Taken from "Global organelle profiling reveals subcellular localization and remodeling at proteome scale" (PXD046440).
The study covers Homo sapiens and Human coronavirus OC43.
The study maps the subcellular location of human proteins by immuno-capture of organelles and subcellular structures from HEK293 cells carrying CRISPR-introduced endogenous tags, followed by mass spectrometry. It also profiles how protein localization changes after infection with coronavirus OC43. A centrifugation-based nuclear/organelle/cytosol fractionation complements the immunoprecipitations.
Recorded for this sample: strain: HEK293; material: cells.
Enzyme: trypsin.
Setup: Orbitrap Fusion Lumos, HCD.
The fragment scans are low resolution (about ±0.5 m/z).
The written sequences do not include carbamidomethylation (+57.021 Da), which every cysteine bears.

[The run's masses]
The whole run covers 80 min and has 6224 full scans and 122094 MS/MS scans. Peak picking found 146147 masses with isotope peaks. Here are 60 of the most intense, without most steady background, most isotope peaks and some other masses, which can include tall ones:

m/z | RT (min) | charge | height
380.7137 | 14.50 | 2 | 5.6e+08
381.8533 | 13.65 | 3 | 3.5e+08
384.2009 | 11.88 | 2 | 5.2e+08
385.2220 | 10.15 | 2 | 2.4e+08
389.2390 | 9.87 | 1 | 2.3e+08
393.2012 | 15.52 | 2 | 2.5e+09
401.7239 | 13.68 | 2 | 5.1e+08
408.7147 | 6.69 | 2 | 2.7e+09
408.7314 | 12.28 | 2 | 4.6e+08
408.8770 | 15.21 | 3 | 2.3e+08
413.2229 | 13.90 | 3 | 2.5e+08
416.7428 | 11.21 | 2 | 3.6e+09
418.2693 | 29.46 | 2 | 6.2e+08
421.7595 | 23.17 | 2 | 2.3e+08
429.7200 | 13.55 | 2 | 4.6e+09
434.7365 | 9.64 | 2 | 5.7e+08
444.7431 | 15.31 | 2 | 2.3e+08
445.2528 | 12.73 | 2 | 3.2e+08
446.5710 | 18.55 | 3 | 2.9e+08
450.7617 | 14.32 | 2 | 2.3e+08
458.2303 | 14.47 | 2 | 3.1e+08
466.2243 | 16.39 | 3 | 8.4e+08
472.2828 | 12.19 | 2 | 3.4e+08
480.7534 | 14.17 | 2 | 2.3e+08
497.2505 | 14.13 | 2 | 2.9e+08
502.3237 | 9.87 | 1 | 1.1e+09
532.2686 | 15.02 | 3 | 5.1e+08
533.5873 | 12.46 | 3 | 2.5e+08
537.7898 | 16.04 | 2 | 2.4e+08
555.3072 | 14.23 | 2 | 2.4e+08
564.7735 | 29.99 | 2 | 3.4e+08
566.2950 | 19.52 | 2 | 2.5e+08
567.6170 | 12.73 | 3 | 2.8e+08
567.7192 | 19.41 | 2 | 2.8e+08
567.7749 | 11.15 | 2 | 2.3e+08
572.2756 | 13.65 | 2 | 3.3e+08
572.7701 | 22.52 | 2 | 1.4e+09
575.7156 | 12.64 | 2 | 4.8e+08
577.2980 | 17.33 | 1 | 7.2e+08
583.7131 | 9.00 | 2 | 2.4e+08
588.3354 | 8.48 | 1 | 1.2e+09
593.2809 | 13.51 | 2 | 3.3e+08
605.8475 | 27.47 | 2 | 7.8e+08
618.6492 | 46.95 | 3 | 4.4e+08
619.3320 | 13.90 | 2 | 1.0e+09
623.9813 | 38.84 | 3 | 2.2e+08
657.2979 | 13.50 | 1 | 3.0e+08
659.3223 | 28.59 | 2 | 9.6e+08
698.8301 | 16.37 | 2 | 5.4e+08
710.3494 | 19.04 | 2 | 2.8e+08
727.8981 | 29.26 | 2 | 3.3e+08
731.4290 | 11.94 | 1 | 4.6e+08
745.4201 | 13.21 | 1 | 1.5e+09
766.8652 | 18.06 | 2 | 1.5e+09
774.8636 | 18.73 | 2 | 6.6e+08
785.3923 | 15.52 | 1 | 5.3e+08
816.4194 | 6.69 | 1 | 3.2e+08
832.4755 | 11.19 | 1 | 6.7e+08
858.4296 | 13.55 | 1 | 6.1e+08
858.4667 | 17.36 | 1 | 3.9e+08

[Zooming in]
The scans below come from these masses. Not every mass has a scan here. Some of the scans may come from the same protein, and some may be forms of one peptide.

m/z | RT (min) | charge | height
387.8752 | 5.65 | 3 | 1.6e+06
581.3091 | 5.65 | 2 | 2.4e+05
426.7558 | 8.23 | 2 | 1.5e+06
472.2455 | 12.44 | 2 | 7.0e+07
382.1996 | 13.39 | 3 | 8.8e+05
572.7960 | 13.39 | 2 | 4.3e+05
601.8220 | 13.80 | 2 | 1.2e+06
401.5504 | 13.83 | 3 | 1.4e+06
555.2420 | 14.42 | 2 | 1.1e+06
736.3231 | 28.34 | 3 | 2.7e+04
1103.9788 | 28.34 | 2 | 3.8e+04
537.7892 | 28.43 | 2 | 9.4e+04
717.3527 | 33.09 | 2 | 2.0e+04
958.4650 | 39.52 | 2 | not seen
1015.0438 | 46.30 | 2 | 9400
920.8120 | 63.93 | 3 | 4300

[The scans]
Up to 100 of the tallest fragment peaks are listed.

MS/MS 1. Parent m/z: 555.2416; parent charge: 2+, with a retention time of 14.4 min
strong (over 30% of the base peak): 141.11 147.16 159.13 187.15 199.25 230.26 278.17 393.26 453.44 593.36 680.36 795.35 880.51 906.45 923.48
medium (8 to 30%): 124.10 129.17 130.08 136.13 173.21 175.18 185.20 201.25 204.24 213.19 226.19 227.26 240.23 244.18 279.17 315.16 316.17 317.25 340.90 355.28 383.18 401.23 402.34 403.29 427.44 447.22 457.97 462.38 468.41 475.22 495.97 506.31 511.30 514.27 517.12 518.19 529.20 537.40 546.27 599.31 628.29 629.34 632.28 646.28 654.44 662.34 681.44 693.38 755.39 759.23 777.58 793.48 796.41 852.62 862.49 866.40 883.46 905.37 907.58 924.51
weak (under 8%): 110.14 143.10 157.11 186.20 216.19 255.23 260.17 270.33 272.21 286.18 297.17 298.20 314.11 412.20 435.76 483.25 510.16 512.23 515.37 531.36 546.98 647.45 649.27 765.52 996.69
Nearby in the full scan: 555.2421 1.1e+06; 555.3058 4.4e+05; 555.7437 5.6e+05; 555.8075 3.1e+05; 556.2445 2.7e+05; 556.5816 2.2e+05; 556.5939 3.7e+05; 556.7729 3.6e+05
Sequence: GEQDSSLDMK
Match confidence: firm, 99%
Ions assigned:
m/z 129.17: y1-H2O
m/z 147.16: y1
m/z 159.13: a2
m/z 187.15: b2
m/z 260.17: y2-H2O
m/z 278.17: y2
m/z 315.16: b3
m/z 340.90: y6(2+)
m/z 393.26: y3
m/z 412.20: b4-H2O
m/z 462.38: y8(2+)
m/z 506.31: y4
m/z 546.27: parent-H2O(2+)
m/z 593.36: y5
m/z 662.34: y6-H2O
m/z 680.36: y6
m/z 681.44: y6 iso1
m/z 795.35: y7
m/z 796.41: y7 iso1
m/z 906.45: y8-NH3
m/z 907.58: y8-NH3 iso1
m/z 923.48: y8
m/z 924.51: y8 iso1

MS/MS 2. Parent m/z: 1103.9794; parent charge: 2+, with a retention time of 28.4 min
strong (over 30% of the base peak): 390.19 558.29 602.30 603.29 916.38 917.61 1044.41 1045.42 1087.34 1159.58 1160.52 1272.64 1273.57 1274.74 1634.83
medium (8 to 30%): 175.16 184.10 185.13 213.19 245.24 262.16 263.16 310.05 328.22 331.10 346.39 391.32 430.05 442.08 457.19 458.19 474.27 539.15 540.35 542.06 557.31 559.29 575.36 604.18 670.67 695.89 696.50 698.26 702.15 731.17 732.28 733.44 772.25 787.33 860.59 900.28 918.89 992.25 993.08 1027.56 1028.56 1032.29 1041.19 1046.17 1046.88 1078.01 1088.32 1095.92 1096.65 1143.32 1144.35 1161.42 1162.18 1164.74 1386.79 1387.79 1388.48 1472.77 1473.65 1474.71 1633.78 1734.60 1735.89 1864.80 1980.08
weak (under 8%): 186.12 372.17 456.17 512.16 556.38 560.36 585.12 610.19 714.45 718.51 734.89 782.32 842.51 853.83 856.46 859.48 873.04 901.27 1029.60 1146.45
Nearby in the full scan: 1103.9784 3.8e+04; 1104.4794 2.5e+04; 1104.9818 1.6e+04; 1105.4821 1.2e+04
Sequence: QTDETCSLLDQGQEPDQSR
Match confidence: firm, 99%
Ions assigned:
m/z 175.16: y1
m/z 213.19: b2-NH3
m/z 262.16: y2
m/z 328.22: b3-NH3
m/z 372.17: y3-H2O
m/z 390.19: y3
m/z 456.17: b4-H2O
m/z 457.19: b4-NH3
m/z 474.27: b4
m/z 557.31: b5-H2O
m/z 558.29: b5-NH3
m/z 575.36: b5
m/z 585.12: y5-NH3
m/z 602.30: y5
m/z 714.45: y6-NH3
m/z 859.48: y7
m/z 916.38: y8
m/z 1044.41: y9
m/z 1146.45: b10-NH3
m/z 1159.58: y10
m/z 1272.64: y11
m/z 1273.57: b11-H2O
m/z 1274.74: b11-H2O iso1
m/z 1472.77: y13

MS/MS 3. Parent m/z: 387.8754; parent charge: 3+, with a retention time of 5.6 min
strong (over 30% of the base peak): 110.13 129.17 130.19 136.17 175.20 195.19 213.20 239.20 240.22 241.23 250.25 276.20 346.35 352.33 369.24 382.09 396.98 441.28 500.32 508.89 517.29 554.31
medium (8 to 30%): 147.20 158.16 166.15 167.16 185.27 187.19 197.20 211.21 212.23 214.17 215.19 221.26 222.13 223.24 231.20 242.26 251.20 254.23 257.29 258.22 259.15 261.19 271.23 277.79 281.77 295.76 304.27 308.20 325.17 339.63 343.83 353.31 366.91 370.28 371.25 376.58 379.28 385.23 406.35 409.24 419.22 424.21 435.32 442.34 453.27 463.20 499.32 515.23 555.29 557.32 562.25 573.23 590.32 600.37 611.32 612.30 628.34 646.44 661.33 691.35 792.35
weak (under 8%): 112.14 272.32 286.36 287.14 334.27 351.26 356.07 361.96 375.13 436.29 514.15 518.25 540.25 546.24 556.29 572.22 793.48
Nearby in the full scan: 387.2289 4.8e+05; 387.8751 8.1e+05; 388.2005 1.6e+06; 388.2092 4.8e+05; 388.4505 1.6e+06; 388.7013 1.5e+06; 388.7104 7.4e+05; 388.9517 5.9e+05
Sequence: QQITHLHER
Match confidence: firm, 99%
Ions assigned:
m/z 110.13: imm H
m/z 175.20: y1
m/z 239.20: b2-H2O
m/z 257.29: b2
m/z 277.79: y4(2+)
m/z 304.27: y2
m/z 346.35: y5(2+)
m/z 352.33: b3-H2O or b6-H2O(2+)
m/z 382.09: parent-H2O(3+)
m/z 396.98: y6(2+)
m/z 441.28: y3
m/z 442.34: y3 iso1
m/z 453.27: y7(2+) or b4-H2O
m/z 517.29: y8(2+)
m/z 554.31: y4
m/z 555.29: y4 iso1
m/z 691.35: y5
m/z 792.35: y6

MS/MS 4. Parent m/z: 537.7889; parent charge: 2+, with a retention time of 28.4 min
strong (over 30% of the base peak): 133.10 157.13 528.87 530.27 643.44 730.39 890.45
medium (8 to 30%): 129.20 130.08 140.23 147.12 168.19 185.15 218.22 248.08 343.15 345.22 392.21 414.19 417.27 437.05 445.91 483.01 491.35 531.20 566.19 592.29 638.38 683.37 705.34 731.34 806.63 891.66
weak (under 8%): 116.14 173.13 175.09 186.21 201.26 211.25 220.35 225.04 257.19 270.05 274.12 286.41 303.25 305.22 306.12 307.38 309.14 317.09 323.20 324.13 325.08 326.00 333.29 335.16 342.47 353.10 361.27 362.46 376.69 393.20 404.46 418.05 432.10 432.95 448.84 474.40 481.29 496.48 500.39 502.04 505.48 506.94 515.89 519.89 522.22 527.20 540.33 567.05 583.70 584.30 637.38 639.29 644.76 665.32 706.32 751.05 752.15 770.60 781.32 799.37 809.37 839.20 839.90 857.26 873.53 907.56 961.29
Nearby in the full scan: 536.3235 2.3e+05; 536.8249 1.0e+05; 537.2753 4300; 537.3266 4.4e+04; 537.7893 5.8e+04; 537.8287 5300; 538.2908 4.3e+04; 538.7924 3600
Sequence: ALCSILNQR
Match confidence: firm, 99%
Ions assigned:
m/z 157.13: a2 or y1-H2O
m/z 175.09: y1
m/z 185.15: b2
m/z 303.25: y2
m/z 317.09: a3
m/z 345.22: b3
m/z 414.19: b4-H2O
m/z 417.27: y3
m/z 445.91: y7(2+)
m/z 527.20: b5-H2O
m/z 528.87: parent-H2O(2+)
m/z 530.27: y4
m/z 531.20: y4 iso1
m/z 643.44: y5
m/z 730.39: y6
m/z 731.34: y6 iso1
m/z 890.45: y7

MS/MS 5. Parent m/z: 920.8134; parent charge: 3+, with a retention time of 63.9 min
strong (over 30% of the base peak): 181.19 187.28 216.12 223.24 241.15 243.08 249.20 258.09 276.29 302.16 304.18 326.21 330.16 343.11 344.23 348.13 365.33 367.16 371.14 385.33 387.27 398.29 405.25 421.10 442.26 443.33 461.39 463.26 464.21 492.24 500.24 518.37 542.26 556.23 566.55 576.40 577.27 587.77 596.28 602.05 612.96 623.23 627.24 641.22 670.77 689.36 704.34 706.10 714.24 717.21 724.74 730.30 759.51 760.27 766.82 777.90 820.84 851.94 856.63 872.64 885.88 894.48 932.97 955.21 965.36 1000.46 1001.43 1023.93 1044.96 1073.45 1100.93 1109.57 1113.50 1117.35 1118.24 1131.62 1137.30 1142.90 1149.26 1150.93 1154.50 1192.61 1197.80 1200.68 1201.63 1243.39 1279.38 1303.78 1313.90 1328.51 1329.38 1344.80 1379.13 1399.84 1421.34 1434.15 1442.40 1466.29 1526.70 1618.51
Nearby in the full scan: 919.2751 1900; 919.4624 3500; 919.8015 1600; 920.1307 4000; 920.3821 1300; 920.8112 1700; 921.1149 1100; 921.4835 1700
Sequence: YLADLPTLDDVQSQSLQLQILEEK isolated at M+1
Match confidence: fair, 70%
Next best: YLADLPTLDDVQSQ(deam)SLQLQILEEK (speculative, 5%)
Either deamidation, or the instrument picked a heavier isotope.
Ions assigned for the first candidate:
m/z 249.20: a2
m/z 276.29: y2
m/z 405.25: y3
m/z 463.26: b4
m/z 464.21: b4 iso1
m/z 518.37: y4
m/z 576.40: b5
m/z 577.27: b5 iso1
m/z 759.51: y6
m/z 872.64: y7
m/z 1149.26: y20(2+)
m/z 1200.68: y10
m/z 1201.63: y10 iso1
m/z 1344.80: b12

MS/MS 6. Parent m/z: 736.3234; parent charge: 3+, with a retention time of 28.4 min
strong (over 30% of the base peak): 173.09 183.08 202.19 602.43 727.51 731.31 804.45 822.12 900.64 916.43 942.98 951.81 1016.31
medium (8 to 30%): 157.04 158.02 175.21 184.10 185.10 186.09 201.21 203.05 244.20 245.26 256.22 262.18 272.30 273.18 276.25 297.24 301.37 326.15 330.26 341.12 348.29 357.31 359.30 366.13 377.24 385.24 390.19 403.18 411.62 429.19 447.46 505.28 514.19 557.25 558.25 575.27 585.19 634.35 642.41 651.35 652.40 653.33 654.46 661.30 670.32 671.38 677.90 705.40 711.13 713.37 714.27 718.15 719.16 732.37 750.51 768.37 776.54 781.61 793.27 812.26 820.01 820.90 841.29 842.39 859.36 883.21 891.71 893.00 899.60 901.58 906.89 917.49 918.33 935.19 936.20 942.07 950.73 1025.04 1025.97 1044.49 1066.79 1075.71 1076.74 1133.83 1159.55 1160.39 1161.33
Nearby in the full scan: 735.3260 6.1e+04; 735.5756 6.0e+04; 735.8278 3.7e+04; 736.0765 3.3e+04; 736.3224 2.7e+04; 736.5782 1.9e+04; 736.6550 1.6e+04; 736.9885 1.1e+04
The same neutral mass as scan 2, in a different charge state and at about the same time. Shared peaks include scan 2's y1, y2, y3, y5, y7, y8, y9 and y10.
Sequence: QTDETCSLLDQGQEPDQSR
Match confidence: firm, 99%
Ions assigned:
m/z 157.04: y1-H2O
m/z 173.09: b3(2+)
m/z 175.21: y1
m/z 202.19: a2
m/z 262.18: y2
m/z 390.19: y3
m/z 505.28: y4
m/z 575.27: b5
m/z 585.19: y5-NH3
m/z 602.43: y5
m/z 731.31: y6
m/z 732.37: y6 iso1
m/z 859.36: y7
m/z 900.64: b16-H2O(2+)
m/z 916.43: y8
m/z 917.49: y8 iso1
m/z 1044.49: y9
m/z 1159.55: y10
m/z 1160.39: y10 iso1

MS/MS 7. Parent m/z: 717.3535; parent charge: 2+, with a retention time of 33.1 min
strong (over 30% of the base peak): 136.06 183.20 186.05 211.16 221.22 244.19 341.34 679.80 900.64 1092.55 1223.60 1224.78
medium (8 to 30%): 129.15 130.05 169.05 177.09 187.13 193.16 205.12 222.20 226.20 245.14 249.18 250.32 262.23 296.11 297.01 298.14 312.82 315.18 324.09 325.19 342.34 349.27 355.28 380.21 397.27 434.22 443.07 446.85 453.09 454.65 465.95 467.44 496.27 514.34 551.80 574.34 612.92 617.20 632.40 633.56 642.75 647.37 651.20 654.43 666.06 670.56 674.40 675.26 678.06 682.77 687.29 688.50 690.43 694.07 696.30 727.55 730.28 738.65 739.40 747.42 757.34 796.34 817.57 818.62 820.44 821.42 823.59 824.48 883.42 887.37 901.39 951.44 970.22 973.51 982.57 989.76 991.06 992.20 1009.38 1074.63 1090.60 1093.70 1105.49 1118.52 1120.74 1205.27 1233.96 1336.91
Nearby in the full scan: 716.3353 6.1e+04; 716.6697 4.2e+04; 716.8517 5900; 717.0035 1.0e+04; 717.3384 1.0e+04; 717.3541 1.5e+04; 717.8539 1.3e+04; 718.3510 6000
Sequence: PIMTSSEAFEPPK
Match confidence: firm, 99%
Ions assigned:
m/z 129.15: y1-H2O
m/z 183.20: a2
m/z 193.16: b2-H2O
m/z 211.16: b2
m/z 226.20: y2-H2O
m/z 244.19: y2
m/z 324.09: b3-H2O or y3-NH3
m/z 341.34: y3
m/z 443.07: b4
m/z 617.20: b6 or y5
m/z 817.57: y7 or b8
m/z 1092.55: y10
m/z 1093.70: y10 iso1
m/z 1223.60: y11
m/z 1224.78: y11 iso1

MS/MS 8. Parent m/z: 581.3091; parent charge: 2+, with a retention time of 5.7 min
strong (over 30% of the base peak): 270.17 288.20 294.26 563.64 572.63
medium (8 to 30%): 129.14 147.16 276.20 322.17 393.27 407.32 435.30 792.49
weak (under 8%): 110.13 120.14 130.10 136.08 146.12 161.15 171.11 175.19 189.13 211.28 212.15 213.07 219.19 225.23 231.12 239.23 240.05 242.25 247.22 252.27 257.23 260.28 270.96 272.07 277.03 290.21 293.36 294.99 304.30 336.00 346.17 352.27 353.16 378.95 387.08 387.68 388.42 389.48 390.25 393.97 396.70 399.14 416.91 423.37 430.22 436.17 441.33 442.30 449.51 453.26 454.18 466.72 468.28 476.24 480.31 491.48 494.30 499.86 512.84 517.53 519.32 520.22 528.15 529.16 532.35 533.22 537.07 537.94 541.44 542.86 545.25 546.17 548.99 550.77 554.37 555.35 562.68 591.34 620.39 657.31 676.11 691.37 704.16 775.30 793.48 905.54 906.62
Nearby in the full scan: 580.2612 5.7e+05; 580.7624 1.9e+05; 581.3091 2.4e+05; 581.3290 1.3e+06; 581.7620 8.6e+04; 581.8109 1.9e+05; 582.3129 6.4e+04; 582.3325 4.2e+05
The same neutral mass as scan 3, at another charge and at about the same time. Shared peaks include that scan's b2, y1, y2, y3, y4, y5 and y6.
Sequence: QQITHLHER
Match confidence: firm, 99%
Ions assigned:
m/z 175.19: y1
m/z 239.23: b2-H2O
m/z 257.23: b2
m/z 304.30: y2
m/z 441.33: y3
m/z 442.30: y3 iso1
m/z 554.37: y4
m/z 555.35: y4 iso1
m/z 572.63: parent-H2O(2+)
m/z 591.34: b5-NH3
m/z 691.37: y5
m/z 792.49: y6
m/z 793.48: y6 iso1
m/z 905.54: y7
m/z 906.62: y7 iso1

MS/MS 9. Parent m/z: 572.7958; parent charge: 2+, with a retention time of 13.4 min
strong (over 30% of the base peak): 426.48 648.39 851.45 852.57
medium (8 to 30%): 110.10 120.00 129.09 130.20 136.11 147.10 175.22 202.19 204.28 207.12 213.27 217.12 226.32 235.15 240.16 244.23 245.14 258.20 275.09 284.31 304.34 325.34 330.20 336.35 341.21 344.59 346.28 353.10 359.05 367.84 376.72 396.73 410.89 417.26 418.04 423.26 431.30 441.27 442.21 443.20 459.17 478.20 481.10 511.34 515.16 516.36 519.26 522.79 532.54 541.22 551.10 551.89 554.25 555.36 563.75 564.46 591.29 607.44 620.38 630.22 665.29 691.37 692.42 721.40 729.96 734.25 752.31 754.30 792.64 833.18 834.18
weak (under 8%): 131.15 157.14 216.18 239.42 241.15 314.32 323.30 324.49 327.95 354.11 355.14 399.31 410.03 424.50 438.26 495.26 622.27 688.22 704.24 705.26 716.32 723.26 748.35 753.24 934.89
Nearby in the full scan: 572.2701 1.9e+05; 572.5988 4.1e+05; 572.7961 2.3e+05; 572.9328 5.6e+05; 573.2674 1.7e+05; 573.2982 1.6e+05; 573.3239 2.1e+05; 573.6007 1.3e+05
Relative to scan 8, the neutral mass is about 17.03 Da lighter. Recurring here: scan 8's y1, y2, y3, y4, y5 and y6. Shifted by that mass: that scan's b2 to 240.16.
Sequence: (pyro)-QQITHLHER
Match confidence: firm, 99%
Ions assigned:
m/z 110.10: imm H
m/z 157.14: y1-H2O
m/z 175.22: y1
m/z 240.16: b2
m/z 304.34: y2
m/z 325.34: a3
m/z 353.10: b3
m/z 423.26: y3-H2O
m/z 441.27: y3
m/z 554.25: y4
m/z 563.75: parent-H2O(2+)
m/z 591.29: b5
m/z 691.37: y5
m/z 692.42: y5 iso1
m/z 704.24: b6
m/z 792.64: y6

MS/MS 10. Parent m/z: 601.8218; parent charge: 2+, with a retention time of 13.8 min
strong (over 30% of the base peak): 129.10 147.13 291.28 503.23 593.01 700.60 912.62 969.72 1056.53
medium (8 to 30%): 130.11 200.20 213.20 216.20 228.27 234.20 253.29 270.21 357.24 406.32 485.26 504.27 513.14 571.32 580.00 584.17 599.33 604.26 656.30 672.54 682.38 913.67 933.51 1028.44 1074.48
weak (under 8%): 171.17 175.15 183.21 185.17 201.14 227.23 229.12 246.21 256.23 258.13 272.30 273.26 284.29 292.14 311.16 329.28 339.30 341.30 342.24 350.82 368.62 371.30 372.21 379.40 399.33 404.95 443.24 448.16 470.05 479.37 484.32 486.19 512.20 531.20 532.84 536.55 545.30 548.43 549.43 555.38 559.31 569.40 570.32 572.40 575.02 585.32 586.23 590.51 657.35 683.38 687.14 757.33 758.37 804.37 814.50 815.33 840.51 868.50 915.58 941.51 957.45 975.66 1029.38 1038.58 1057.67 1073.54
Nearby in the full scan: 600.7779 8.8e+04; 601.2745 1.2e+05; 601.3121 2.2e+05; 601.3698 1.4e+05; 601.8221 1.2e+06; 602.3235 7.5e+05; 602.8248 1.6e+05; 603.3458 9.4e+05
Sequence: LRESLTPDGSK
Match confidence: firm, 99%
Ions assigned:
m/z 129.10: y1-H2O
m/z 147.13: y1
m/z 216.20: y2-H2O
m/z 234.20: y2
m/z 253.29: b2-NH3
m/z 270.21: b2
m/z 273.26: y3-H2O
m/z 291.28: y3
m/z 371.30: a3
m/z 399.33: b3
m/z 406.32: y4
m/z 485.26: y5-H2O or b9(2+)
m/z 503.23: y5
m/z 504.27: y5 iso1
m/z 593.01: parent-H2O(2+)
m/z 599.33: b5
m/z 604.26: y6
m/z 672.54: a6
m/z 682.38: b6-H2O
m/z 700.60: b6
m/z 804.37: y8
m/z 912.62: b8
m/z 913.67: b8 iso1
m/z 915.58: y9-H2O
m/z 933.51: y9
m/z 969.72: b9
m/z 1038.58: b10-H2O
m/z 1056.53: b10
m/z 1057.67: b10 iso1

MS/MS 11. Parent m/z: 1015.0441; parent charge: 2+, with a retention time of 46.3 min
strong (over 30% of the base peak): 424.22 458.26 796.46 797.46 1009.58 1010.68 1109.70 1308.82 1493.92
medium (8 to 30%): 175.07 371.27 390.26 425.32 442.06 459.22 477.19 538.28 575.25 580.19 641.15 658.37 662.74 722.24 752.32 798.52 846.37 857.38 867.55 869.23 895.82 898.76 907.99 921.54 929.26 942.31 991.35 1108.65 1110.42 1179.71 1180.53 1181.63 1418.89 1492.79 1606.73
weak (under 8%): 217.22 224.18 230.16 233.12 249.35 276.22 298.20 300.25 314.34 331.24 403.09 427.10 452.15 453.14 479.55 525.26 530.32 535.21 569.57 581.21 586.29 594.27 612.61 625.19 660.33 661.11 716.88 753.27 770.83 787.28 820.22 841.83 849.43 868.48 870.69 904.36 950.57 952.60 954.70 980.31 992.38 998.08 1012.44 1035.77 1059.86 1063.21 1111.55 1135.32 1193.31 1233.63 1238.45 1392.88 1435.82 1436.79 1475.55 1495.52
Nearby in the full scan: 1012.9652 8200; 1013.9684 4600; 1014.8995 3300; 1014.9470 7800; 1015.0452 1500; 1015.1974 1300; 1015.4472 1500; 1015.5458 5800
Sequence: YLM(ox)LGQQAVGGVPIQPSVR
Match confidence: firm, 99%
Ions assigned:
m/z 175.07: y1
m/z 424.22: b3
m/z 425.32: b3 iso1
m/z 458.26: y4
m/z 459.22: y4 iso1
m/z 586.29: y5
m/z 594.27: b5
m/z 722.24: b6
m/z 796.46: y7
m/z 904.36: b8-NH3
m/z 921.54: b8
m/z 952.60: y9
m/z 1009.58: y10
m/z 1108.65: y11
m/z 1179.71: y12
m/z 1233.63: b12
m/z 1435.82: y14
m/z 1436.79: y14 iso1
m/z 1492.79: y15

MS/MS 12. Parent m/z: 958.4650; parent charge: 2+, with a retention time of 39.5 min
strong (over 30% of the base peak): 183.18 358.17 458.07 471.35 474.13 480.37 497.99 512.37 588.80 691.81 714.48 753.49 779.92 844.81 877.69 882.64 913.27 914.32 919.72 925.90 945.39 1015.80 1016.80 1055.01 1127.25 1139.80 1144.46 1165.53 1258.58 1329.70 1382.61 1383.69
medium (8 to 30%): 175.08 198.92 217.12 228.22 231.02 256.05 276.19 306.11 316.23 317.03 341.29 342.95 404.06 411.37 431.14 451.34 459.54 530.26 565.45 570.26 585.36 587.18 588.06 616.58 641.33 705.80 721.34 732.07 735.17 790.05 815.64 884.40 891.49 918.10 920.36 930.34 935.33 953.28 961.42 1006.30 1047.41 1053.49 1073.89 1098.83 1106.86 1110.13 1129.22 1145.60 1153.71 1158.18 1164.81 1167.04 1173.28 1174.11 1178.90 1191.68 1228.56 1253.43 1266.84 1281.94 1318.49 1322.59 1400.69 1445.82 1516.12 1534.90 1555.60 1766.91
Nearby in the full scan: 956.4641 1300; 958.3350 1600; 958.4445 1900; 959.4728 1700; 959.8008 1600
Sequence: EAISDAALEATEN(deam)EPLNK
Match confidence: fair, 65%
Ions assigned:
m/z 183.18: b2-H2O
m/z 471.35: y4
m/z 587.18: b6
m/z 753.49: b8-H2O
m/z 945.39: y8
m/z 1258.58: y11
m/z 1329.70: y12
m/z 1400.69: y13
m/z 1445.82: b14

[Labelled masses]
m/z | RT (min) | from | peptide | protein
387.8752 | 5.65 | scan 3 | QQITHLHER | CEP85L
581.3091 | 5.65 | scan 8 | QQITHLHER | CEP85L
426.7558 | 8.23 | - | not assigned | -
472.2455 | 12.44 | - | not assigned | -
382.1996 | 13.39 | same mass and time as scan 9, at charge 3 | (pyro)-QQITHLHER | CEP85L
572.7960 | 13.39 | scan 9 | (pyro)-QQITHLHER | CEP85L
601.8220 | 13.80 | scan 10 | LRESLTPDGSK | CEP85L
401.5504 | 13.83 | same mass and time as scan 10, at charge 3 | LRESLTPDGSK | CEP85L
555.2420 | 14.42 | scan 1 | GEQDSSLDMK | CEP85L
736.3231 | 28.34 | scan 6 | QTDETCSLLDQGQEPDQSR | CEP85L
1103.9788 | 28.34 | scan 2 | QTDETCSLLDQGQEPDQSR | CEP85L
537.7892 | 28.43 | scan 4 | ALCSILNQR | CEP85L
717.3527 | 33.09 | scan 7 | PIMTSSEAFEPPK | CEP85L
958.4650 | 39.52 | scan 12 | EAISDAALEATEN(deam)EPLNK (uncertain) | ZNF638, if the peptide is right
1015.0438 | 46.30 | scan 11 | YLM(ox)LGQQAVGGVPIQPSVR | CEP85L
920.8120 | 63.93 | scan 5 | YLADLPTLDDVQSQSLQLQILEEK isolated at M+1 (uncertain) | CEP85L, if the peptide is right

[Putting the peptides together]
- Scans 1, 2, 3, 4, 6, 7, 8, 9, 10 and 11: 7 peptides of Centrosomal protein of 85 kDa-like (CEP85L, Q5SZL2). These scans cover residues 114-124, 139-148, 264-295, 383-391, 678-696 and 728-736 of its 805 residues. Scan 5 may belong here too.